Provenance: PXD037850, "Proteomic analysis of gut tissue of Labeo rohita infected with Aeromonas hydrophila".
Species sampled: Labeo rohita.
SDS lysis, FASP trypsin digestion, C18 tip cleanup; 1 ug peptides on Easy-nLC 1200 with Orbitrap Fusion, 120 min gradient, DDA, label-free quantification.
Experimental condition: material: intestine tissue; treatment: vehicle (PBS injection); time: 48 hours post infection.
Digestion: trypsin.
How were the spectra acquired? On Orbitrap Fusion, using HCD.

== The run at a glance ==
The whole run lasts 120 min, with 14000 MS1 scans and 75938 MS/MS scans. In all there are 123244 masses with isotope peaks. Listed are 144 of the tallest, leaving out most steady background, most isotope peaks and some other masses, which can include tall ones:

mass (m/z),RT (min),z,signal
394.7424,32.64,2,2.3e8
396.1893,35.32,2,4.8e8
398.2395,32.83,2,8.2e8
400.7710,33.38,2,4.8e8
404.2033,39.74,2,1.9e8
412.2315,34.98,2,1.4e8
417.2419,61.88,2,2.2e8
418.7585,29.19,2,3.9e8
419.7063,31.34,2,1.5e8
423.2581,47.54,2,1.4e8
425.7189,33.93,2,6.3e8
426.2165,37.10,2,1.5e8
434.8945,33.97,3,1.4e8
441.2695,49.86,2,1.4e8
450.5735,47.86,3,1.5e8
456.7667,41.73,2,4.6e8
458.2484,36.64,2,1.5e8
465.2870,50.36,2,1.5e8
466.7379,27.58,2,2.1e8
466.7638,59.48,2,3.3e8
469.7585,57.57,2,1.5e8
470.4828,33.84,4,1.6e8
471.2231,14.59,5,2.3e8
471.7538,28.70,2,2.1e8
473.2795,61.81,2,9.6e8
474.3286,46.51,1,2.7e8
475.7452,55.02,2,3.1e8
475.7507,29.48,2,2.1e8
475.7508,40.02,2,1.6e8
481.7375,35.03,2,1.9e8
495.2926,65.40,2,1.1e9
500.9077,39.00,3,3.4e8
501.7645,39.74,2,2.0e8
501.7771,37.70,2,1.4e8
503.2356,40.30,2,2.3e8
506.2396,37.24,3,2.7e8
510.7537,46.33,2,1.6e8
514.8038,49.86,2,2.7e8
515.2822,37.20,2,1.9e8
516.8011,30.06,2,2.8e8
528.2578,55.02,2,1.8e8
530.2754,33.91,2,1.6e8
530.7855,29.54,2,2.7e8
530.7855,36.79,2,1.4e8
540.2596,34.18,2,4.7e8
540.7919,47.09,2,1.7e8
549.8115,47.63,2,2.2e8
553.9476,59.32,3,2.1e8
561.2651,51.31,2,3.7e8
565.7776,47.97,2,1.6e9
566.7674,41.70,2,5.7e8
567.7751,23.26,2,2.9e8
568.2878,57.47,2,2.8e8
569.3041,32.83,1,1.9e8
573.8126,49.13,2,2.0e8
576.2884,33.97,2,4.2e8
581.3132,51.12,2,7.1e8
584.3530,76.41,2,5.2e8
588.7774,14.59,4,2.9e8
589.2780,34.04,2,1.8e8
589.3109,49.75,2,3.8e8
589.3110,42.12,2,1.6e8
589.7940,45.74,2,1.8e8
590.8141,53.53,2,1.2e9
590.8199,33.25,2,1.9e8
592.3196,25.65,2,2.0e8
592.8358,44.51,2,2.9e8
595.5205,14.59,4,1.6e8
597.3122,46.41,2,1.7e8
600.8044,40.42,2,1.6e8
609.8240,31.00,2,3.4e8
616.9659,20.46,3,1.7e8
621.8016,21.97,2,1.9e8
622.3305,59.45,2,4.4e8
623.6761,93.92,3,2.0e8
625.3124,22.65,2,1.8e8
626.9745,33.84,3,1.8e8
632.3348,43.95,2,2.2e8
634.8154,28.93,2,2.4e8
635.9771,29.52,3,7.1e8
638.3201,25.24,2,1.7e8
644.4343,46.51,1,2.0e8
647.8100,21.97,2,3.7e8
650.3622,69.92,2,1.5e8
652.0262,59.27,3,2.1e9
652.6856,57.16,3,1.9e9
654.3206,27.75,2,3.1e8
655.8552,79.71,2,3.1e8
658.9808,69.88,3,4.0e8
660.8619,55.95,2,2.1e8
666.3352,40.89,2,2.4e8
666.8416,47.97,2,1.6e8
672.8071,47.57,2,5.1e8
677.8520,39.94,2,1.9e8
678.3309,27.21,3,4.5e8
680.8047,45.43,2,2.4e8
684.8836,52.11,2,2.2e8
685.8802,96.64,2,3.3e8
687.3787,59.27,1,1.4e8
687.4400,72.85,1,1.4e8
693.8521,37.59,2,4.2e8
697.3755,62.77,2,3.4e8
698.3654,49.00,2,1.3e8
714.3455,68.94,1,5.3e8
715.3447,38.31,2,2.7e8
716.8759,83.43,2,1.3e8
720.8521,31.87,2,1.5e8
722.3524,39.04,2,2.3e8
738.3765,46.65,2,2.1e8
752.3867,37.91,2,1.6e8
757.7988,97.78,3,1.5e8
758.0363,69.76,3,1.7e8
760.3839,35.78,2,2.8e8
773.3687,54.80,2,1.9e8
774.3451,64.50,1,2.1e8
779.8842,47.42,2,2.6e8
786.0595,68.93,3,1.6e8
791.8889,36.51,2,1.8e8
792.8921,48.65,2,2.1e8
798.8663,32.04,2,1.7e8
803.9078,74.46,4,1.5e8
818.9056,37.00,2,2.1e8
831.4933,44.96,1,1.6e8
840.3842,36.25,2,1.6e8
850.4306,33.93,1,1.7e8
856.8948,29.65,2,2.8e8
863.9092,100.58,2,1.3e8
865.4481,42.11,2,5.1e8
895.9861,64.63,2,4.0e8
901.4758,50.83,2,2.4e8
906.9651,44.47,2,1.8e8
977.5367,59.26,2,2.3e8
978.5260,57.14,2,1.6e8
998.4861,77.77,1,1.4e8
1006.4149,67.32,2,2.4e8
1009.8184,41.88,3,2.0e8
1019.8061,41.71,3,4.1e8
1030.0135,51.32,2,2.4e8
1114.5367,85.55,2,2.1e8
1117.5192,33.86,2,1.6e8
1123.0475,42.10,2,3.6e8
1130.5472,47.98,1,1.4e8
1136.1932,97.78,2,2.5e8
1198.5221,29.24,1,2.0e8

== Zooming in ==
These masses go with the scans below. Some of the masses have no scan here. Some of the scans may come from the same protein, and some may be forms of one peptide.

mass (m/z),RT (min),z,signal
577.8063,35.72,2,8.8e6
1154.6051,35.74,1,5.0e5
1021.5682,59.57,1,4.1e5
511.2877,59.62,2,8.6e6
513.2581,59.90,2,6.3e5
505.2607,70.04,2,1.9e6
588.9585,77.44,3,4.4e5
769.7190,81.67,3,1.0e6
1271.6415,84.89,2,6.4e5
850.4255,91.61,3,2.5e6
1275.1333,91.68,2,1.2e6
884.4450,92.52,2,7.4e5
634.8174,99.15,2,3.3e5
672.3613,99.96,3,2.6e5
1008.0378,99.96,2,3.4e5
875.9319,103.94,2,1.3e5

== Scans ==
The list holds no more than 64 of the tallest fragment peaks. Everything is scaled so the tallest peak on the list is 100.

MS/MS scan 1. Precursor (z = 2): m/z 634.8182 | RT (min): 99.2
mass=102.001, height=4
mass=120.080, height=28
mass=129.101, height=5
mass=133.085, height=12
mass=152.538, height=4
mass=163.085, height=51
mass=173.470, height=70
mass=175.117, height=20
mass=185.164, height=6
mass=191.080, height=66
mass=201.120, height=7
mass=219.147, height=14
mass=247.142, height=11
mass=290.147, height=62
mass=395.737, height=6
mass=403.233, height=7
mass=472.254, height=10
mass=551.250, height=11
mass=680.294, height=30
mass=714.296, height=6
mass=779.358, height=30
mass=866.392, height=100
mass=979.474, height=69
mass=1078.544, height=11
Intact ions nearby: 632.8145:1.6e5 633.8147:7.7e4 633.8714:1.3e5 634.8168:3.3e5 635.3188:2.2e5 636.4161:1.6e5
Fragment matches: 175.117 is y1 | 551.250 is y4 | 680.294 is y5 | 779.358 is y6 | 866.392 is y7 | 1078.544 is y9 | 191.080 is b1 | 290.147 is b2 | 403.233 is b3 | 979.474 is b8 | 472.254 is b4-H2O | 163.085 is a1 | 201.120 is internal LS | 120.080 is imm. F
Rank 1: [Carbamyl]-FVLSVENFDR
Probability: 90%
Not ruled out: none
Protein: a variant or close relative of Collagen alpha-6(VI) chain-like protein (ROHU_035255, A0A498LQS3)

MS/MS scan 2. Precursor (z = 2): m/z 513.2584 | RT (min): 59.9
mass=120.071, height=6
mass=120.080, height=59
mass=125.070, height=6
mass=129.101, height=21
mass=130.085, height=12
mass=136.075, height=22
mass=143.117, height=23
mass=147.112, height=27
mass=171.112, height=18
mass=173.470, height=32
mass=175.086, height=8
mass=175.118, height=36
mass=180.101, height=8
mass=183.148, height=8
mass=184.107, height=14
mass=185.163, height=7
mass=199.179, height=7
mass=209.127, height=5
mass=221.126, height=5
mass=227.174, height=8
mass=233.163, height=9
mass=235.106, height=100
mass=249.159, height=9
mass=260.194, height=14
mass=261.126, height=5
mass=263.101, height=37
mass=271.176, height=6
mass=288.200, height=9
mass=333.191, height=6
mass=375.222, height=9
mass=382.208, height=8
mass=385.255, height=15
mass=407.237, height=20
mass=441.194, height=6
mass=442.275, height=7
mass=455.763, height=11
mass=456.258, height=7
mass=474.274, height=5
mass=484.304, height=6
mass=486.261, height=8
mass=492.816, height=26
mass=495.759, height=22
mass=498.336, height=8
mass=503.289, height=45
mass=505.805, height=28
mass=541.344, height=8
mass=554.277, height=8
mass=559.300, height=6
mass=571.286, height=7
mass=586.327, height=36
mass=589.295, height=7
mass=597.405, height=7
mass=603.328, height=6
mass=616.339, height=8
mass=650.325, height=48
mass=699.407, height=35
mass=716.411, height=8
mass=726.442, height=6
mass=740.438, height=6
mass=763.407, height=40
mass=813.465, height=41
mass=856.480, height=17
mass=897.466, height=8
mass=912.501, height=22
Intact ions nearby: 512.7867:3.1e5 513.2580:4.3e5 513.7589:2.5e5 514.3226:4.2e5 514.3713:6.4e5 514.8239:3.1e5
Fragment matches: 175.118 is y1 | 288.200 is y2 | 503.289 is y4 | 650.325 is y5 | 763.407 is y6 | 382.208 is y6++ | 263.101 is b2 | 271.176 is y2-NH3 | 486.261 is y4-NH3 | 586.327 is y5-CH4SO | 699.407 is y6-CH4SO | 235.106 is a2 | 120.080 is imm. F
Rank 1: DFLM[Oxidation]NTIR
Probability: 99%
Not ruled out: none
Protein: a variant or close relative of Collagen alpha-6(VI) chain-like protein (ROHU_035255, A0A498LQS3)

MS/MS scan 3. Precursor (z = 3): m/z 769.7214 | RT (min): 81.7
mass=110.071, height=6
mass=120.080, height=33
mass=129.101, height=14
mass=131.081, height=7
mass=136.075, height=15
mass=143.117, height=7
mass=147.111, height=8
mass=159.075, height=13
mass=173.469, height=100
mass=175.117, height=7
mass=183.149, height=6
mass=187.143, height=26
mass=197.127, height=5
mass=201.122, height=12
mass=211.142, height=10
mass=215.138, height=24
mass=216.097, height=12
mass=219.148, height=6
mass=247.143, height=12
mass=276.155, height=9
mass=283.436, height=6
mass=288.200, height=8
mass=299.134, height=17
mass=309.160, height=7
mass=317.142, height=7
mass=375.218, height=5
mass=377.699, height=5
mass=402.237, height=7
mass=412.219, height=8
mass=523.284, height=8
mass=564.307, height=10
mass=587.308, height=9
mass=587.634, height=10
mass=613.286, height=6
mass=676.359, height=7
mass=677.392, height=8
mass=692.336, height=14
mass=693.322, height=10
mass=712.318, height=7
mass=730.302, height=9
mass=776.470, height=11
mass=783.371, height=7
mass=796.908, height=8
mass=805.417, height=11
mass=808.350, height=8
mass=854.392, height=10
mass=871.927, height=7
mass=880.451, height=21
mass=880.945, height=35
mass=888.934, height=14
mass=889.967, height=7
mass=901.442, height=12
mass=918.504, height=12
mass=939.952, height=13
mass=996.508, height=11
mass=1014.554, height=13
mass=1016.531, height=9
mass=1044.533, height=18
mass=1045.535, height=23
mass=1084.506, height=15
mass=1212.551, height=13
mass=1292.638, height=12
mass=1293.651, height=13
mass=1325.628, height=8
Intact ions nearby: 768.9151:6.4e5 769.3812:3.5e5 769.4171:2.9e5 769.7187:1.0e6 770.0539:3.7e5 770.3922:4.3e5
Fragment matches: 147.111 is y1 | 276.155 is y2 | 375.218 is y3 | 901.442 is y7 | 1292.638 is y10 | 888.934 is y15++ | 159.075 is b2 | 216.097 is b3 | 317.142 is b4 | 129.101 is y1-H2O | 996.508 is y8-H2O | 299.134 is b4-H2O | 412.219 is b5-H2O | 131.081 is a2 | 110.071 is imm. H | 120.080 is imm. F | 1293.651 is y10 isotope
Rank 1: TGGTLTGQGLEFMLNQHFVEK
Probability: 99%
Not ruled out: none
Protein: Collagen alpha-6(VI) chain-like protein (ROHU_035255, A0A498LQS3)

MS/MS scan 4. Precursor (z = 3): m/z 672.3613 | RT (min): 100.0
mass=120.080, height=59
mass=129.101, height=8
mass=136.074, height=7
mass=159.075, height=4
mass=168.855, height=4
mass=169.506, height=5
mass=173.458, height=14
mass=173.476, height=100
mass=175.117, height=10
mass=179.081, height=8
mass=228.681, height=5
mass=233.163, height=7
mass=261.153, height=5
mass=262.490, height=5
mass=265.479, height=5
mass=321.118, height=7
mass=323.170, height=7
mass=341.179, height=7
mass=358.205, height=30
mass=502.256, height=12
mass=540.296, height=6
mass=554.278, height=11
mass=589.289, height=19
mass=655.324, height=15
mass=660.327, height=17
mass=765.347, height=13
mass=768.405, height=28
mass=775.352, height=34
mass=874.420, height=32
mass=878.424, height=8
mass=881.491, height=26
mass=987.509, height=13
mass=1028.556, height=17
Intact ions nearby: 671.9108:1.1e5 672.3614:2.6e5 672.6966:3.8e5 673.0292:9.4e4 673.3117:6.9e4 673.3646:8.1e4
Fragment matches: 261.153 is y2 | 358.205 is y3 | 502.256 is y5 | 589.289 is y6 | 660.327 is y7 | 775.352 is y8 | 874.420 is y9 | 987.509 is y10 | 540.296 is b5 | 655.324 is b6 | 768.405 is b7 | 881.491 is b8 | 1028.556 is b9 | 129.101 is y1-H2O | 341.179 is y3-NH3 | 159.075 is internal AS | 554.278 is internal PELVD | 120.080 is imm. F
Rank 1: TPELVDIIFLVDASGSPNK
Probability: 99%
Not ruled out: none
Protein: a variant or close relative of Collagen alpha-6(VI) chain-like protein (ROHU_035255, A0A498LQS3)

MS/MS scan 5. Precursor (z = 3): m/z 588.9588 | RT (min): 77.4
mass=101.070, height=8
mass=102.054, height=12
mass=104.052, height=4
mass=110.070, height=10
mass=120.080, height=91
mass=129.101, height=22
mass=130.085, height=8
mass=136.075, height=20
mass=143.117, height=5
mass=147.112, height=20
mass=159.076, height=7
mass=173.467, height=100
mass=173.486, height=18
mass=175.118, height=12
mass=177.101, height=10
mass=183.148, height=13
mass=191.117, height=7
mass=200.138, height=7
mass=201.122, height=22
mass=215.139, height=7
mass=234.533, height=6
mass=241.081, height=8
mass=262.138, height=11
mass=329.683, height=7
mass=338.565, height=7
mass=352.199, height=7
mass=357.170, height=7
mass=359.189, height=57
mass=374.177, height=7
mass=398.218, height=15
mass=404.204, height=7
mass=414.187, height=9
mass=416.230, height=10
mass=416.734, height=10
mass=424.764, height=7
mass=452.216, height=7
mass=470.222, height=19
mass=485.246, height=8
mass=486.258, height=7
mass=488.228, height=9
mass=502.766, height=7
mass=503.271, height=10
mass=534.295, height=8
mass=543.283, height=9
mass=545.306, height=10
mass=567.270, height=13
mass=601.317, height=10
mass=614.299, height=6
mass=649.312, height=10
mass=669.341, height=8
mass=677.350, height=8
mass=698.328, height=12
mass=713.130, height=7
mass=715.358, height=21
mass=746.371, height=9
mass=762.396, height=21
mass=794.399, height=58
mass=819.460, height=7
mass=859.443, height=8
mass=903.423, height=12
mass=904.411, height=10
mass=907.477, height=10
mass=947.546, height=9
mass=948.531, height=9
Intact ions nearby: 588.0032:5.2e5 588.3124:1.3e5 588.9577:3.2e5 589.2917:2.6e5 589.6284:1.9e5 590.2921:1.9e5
Fragment matches: 147.112 is y1 | 262.138 is y2 | 359.189 is y3 | 488.228 is y4 | 601.317 is y5 | 715.358 is y6 | 567.270 is y10++ | 398.218 is b3 | 485.246 is b4 | 903.423 is b8 | 452.216 is b8++ | 129.101 is y1-H2O | 130.085 is y1-NH3 | 470.222 is y4-H2O | 698.328 is y6-NH3 | 614.299 is b5-H2O | 102.054 is imm. E | 110.070 is imm. H | 120.080 is imm. F
Rank 1: FLHSFVDGFNLEPDK
Probability: 99%
Not ruled out: none
Protein: a variant or close relative of Collagen alpha-6(VI) chain-like protein (ROHU_035255, A0A498LQS3)
Probable co-eluting peptide: LDKEYLPIGGLADFSK, 3+, precursor 589.32. Ions: 649.312 is b5 | 762.396 is b6 | 794.399 is y8 | 859.443 is b7 | 907.477 is y9

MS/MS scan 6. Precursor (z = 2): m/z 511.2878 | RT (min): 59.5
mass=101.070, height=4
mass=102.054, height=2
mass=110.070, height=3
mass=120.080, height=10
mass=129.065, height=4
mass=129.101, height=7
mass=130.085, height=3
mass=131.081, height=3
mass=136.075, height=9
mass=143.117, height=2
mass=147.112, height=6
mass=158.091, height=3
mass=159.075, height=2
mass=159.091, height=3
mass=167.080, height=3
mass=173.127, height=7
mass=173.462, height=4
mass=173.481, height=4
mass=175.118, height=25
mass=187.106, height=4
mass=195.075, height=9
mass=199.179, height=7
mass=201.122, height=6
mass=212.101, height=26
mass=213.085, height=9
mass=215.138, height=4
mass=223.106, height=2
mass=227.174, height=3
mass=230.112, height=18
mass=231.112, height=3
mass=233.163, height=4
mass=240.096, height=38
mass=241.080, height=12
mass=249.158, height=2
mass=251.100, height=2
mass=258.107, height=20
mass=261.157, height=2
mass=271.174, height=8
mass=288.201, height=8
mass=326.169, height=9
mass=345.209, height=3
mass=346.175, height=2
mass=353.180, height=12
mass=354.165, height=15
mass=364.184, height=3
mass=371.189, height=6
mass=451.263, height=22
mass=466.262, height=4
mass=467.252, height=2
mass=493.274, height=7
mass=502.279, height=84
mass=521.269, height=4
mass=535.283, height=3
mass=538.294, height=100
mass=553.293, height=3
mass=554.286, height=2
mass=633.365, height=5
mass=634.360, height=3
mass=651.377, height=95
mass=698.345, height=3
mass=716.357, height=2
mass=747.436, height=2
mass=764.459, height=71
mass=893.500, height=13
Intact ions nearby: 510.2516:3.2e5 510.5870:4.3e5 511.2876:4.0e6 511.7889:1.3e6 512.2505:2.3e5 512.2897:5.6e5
Fragment matches: 175.118 is y1 | 288.201 is y2 | 451.263 is y3 | 538.294 is y4 | 651.377 is y5 | 764.459 is y6 | 893.500 is y7 | 258.107 is b2 | 371.189 is b3 | 158.091 is y1-NH3 | 271.174 is y2-NH3 | 521.269 is y4-NH3 | 633.365 is y5-H2O | 747.436 is y6-NH3 | 240.096 is b2-H2O | 241.080 is b2-NH3 | 353.180 is b3-H2O | 354.165 is b3-NH3 | 466.262 is b4-H2O | 553.293 is b5-H2O | 716.357 is b6-H2O | 101.070 is a1 | 230.112 is a2 | 502.279 is p-H2O++ | 173.127 is internal LS-CO | 199.179 is internal IL-CO | 201.122 is internal LS | 223.106 is internal SY-CO | 227.174 is internal IL | 251.100 is internal SY | 346.175 is internal LSY-H2O | 364.184 is internal LSY | 102.054 is imm. E | 136.075 is imm. Y
Rank 1: QEILSYIR
Probability: 99%
Not ruled out: none
Protein: Collagen alpha-6(VI) chain-like protein (ROHU_035255, A0A498LQS3)

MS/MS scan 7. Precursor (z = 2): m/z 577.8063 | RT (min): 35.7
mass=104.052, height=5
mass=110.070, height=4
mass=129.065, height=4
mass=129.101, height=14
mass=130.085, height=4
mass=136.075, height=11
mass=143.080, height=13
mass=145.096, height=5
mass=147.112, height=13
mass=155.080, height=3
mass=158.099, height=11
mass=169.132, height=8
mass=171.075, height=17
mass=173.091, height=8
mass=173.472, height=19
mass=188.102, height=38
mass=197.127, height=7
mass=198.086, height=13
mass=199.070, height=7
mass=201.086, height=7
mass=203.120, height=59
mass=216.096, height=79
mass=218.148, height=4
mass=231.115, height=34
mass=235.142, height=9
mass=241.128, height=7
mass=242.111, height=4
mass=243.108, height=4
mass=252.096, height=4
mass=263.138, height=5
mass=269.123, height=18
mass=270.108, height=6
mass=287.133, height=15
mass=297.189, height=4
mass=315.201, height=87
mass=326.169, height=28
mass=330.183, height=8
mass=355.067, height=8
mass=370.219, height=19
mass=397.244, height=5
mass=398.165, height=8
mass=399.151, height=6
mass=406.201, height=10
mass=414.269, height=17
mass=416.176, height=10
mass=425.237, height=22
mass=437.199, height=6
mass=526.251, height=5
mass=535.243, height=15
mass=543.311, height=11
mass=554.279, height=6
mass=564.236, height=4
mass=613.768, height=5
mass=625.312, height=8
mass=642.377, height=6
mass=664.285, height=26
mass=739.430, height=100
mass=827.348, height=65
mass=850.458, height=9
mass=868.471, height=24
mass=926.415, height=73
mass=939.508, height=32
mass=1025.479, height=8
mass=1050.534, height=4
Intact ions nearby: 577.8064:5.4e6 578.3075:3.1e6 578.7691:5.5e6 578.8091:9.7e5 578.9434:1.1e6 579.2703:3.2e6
Fragment matches: 147.112 is y1 | 218.148 is y2 | 315.201 is y3 | 414.269 is y4 | 543.311 is y5 | 642.377 is y6 | 739.430 is y7 | 370.219 is y7++ | 868.471 is y8 | 939.508 is y9 | 216.096 is b2 | 287.133 is b3 | 416.176 is b4 | 129.101 is y1-H2O | 130.085 is y1-NH3 | 297.189 is y3-H2O | 397.244 is y4-NH3 | 850.458 is y8-H2O | 198.086 is b2-H2O | 199.070 is b2-NH3 | 269.123 is b3-H2O | 270.108 is b3-NH3 | 398.165 is b4-H2O | 399.151 is b4-NH3 | 188.102 is a2 | 145.096 is internal TA-CO | 155.080 is internal TA-H2O | 169.132 is internal PV-CO | 173.091 is internal TA | 197.127 is internal PV | 201.086 is internal AE | 326.169 is internal EPV | 425.237 is internal PVEV
Rank 1: NTAEPVEVPAK
Probability: 99%
Not ruled out: none
Protein: a variant or close relative of Collagen alpha-6(VI) chain-like protein (ROHU_035255, A0A498LQS3)

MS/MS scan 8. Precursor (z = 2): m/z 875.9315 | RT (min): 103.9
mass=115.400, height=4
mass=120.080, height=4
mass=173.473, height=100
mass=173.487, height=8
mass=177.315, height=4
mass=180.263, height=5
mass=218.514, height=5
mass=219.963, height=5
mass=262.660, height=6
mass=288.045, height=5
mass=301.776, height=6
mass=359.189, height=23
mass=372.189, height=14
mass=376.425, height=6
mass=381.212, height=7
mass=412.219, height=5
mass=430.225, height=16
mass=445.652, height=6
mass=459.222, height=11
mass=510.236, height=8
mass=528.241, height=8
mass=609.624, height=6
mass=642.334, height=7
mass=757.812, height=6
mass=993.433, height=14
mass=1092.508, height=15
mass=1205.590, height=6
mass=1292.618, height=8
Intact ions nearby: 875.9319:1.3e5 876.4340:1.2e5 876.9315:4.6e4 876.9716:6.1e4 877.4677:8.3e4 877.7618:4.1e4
Fragment matches: 359.189 is y3 | 430.225 is y4 | 993.433 is y9 | 1092.508 is y10 | 1205.590 is y11 | 1292.618 is y12 | 372.189 is b3 | 459.222 is b4 | 412.219 is y4-H2O | 528.241 is b5-H2O | 120.080 is imm. F
Rank 1: [Gln->pyro-Glu]-QFISSLVDSFDVAPDK
Probability: 90%
Not ruled out: none
Protein: Collagen alpha-6(VI) chain-like protein (ROHU_035255, A0A498LQS3)

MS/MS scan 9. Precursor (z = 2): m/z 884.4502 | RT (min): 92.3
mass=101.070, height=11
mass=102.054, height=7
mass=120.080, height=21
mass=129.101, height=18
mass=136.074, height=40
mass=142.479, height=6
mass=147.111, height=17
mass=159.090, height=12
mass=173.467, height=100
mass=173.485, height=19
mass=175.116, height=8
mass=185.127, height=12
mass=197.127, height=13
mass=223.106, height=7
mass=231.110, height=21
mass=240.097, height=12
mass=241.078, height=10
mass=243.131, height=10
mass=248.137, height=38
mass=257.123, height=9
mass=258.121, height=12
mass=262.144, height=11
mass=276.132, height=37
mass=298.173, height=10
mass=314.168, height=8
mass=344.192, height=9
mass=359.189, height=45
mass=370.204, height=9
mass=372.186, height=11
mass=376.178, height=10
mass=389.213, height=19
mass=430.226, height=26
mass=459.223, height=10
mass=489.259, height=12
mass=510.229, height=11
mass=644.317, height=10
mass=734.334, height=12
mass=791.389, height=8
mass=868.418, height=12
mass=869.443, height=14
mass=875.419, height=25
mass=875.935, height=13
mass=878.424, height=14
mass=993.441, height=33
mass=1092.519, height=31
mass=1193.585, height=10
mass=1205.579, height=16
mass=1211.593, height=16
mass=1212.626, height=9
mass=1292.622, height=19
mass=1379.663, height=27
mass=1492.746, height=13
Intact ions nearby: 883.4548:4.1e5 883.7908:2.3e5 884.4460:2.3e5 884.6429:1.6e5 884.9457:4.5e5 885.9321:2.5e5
Against scan 8, the neutral mass is about 17.04 Da heavier. Shared peaks include scan 8's y3, y4, y9, y10, y11 and y12.
Fragment matches: 147.111 is y1 | 262.144 is y2 | 359.189 is y3 | 430.226 is y4 | 644.317 is y6 | 791.389 is y7 | 878.424 is y8 | 993.441 is y9 | 1092.519 is y10 | 1205.579 is y11 | 1292.622 is y12 | 1379.663 is y13 | 1492.746 is y14 | 276.132 is b2 | 389.213 is b3 | 129.101 is y1-H2O | 258.121 is b2-H2O | 372.186 is b3-NH3 | 459.223 is b4-NH3 | 101.070 is a1 | 248.137 is a2 | 875.419 is p-H2O++ | 875.935 is p-NH3++ | 120.080 is imm. F
Rank 1: QFISSLVDSFDVAPDK
Probability: 90%
Not ruled out: none
Protein: Collagen alpha-6(VI) chain-like protein (ROHU_035255, A0A498LQS3)

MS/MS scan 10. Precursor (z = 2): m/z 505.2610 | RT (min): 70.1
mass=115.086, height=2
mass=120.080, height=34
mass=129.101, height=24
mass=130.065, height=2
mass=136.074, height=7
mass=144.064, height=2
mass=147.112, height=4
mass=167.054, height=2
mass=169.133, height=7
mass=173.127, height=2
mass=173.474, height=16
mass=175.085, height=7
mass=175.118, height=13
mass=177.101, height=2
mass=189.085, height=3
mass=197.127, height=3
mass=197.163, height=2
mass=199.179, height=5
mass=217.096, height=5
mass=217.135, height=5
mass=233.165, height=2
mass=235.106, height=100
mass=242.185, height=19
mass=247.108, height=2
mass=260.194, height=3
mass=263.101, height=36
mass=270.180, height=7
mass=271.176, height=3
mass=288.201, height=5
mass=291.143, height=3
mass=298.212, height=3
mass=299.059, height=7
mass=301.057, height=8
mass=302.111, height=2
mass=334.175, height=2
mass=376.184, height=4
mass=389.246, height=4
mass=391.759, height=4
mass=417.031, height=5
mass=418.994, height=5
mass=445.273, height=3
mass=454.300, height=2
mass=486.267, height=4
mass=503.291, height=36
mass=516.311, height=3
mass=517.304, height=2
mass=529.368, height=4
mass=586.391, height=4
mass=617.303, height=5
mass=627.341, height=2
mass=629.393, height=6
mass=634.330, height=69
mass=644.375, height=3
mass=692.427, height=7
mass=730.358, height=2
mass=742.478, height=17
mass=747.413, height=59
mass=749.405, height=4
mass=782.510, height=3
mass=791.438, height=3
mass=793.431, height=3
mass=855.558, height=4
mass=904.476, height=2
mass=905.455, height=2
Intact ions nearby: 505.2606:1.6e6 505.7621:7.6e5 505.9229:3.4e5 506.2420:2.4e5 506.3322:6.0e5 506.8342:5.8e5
Relative to scan 2, the neutral mass is about 15.99 Da lighter. The peaks in common include scan 2's b2, y1, y2 and y4. Shifted by that mass: scan 2's y5 to 634.330, y6 to 747.413.
Fragment matches: 175.118 is y1 | 288.201 is y2 | 389.246 is y3 | 503.291 is y4 | 634.330 is y5 | 747.413 is y6 | 263.101 is b2 | 376.184 is b3 | 271.176 is y2-NH3 | 486.267 is y4-NH3 | 617.303 is y5-NH3 | 235.106 is a2 | 120.080 is imm. F
Rank 1: DFLMNTIR
Probability: 99%
Not ruled out: none
Protein: a variant or close relative of Collagen alpha-6(VI) chain-like protein (ROHU_035255, A0A498LQS3)

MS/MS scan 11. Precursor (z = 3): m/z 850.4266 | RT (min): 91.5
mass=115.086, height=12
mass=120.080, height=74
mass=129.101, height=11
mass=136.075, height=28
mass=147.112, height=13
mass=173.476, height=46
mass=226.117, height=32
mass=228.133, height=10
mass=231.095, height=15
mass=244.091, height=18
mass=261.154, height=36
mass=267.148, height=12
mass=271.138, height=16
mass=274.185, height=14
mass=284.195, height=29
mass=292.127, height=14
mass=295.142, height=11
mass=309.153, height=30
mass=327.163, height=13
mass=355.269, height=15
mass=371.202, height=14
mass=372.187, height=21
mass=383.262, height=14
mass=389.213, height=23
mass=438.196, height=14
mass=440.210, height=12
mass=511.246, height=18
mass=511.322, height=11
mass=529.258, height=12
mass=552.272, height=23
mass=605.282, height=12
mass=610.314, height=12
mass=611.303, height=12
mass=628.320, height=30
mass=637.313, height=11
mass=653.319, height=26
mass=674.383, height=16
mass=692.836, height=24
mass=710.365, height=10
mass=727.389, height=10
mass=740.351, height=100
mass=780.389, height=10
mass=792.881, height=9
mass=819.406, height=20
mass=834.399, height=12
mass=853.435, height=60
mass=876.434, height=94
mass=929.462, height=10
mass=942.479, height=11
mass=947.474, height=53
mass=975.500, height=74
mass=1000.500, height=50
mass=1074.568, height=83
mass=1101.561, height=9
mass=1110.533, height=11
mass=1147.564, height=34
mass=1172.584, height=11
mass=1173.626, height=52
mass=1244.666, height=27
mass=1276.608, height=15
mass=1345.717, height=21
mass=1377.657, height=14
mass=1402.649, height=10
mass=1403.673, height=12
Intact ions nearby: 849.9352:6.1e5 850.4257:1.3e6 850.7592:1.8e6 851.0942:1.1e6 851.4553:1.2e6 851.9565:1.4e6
Fragment matches: 147.112 is y1 | 261.154 is y2 | 389.213 is y3 | 552.272 is y4 | 653.319 is y5 | 327.163 is y5++ | 740.351 is y6 | 853.435 is y7 | 1000.500 is y8 | 1147.564 is y9 | 1276.608 is y10 | 1377.657 is y11 | 284.195 is b3 | 383.262 is b4 | 511.322 is b5 | 674.383 is b6 | 876.434 is b8 | 947.474 is b9 | 1172.584 is b11 | 129.101 is y1-H2O | 371.202 is y3-H2O | 372.187 is y3-NH3 | 792.881 is y13-H2O++ | 929.462 is b9-H2O | 355.269 is a4 | 226.117 is internal PQ | 228.133 is internal VQ | 231.095 is internal TE | 267.148 is internal FF-CO | 292.127 is internal QY | 295.142 is internal FF | 120.080 is imm. F | 136.075 is imm. Y
Rank 1: IGLVQYSDAPQTEFFLSTYQNK
Probability: 99%
Not ruled out: none
Protein: Collagen alpha-6(VI) chain-like protein (ROHU_035255, A0A498LQS3)

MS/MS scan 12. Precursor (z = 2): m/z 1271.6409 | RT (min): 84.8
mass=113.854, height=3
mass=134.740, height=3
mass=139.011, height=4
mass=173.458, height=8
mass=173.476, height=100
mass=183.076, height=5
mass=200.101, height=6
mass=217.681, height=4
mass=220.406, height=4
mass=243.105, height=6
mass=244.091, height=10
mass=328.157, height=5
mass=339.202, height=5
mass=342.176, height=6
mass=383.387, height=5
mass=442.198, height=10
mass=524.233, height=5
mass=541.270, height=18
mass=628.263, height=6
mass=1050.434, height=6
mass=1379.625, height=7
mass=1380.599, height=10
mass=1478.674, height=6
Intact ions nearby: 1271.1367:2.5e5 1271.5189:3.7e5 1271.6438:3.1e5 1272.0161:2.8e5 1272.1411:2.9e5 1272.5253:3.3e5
Fragment matches: 1050.434 is y10 | 1379.625 is y13 | 1478.674 is y14 | 200.101 is b2 | 328.157 is b3 | 442.198 is b4 | 541.270 is b5 | 183.076 is b2-NH3 | 524.233 is b5-NH3 | 339.202 is internal PQI | 342.176 is internal QNV
Rank 1: AQQNVPQIAIVITDGDSLDEAESK as its M+1 isotope
Probability: 90%
Not ruled out: none
Protein: Collagen alpha-6(VI) chain-like protein (ROHU_035255, A0A498LQS3)

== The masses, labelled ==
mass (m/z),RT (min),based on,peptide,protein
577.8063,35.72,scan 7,NTAEPVEVPAK,a variant or close relative of Collagen alpha-6(VI) chain-like protein (A0A498LQS3)
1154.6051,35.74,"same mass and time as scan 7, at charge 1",NTAEPVEVPAK,a variant or close relative of Collagen alpha-6(VI) chain-like protein (A0A498LQS3)
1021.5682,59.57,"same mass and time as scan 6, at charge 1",QEILSYIR,Collagen alpha-6(VI) chain-like protein (A0A498LQS3)
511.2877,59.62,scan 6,QEILSYIR,Collagen alpha-6(VI) chain-like protein (A0A498LQS3)
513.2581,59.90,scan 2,DFLM[Oxidation]NTIR,a variant or close relative of Collagen alpha-6(VI) chain-like protein (A0A498LQS3)
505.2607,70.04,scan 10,DFLMNTIR,a variant or close relative of Collagen alpha-6(VI) chain-like protein (A0A498LQS3)
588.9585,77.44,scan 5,FLHSFVDGFNLEPDK,a variant or close relative of Collagen alpha-6(VI) chain-like protein (A0A498LQS3)
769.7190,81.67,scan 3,TGGTLTGQGLEFMLNQHFVEK,Collagen alpha-6(VI) chain-like protein (A0A498LQS3)
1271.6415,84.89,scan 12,AQQNVPQIAIVITDGDSLDEAESK as its M+1 isotope,Collagen alpha-6(VI) chain-like protein (A0A498LQS3)
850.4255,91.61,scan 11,IGLVQYSDAPQTEFFLSTYQNK,Collagen alpha-6(VI) chain-like protein (A0A498LQS3)
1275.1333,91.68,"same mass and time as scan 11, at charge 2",IGLVQYSDAPQTEFFLSTYQNK,Collagen alpha-6(VI) chain-like protein (A0A498LQS3)
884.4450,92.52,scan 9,QFISSLVDSFDVAPDK,Collagen alpha-6(VI) chain-like protein (A0A498LQS3)
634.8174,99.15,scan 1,[Carbamyl]-FVLSVENFDR,a variant or close relative of Collagen alpha-6(VI) chain-like protein (A0A498LQS3)
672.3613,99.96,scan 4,TPELVDIIFLVDASGSPNK,a variant or close relative of Collagen alpha-6(VI) chain-like protein (A0A498LQS3)
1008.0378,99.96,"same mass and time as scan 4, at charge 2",TPELVDIIFLVDASGSPNK,a variant or close relative of Collagen alpha-6(VI) chain-like protein (A0A498LQS3)
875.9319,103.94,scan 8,[Gln->pyro-Glu]-QFISSLVDSFDVAPDK,Collagen alpha-6(VI) chain-like protein (A0A498LQS3)

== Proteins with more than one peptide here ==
- Scans 1, 2, 3, 4, 5, 6, 7, 8, 9, 10, 11 and 12: 10 peptides of Collagen alpha-6(VI) chain-like protein (ROHU_035255, A0A498LQS3) or of its close relatives.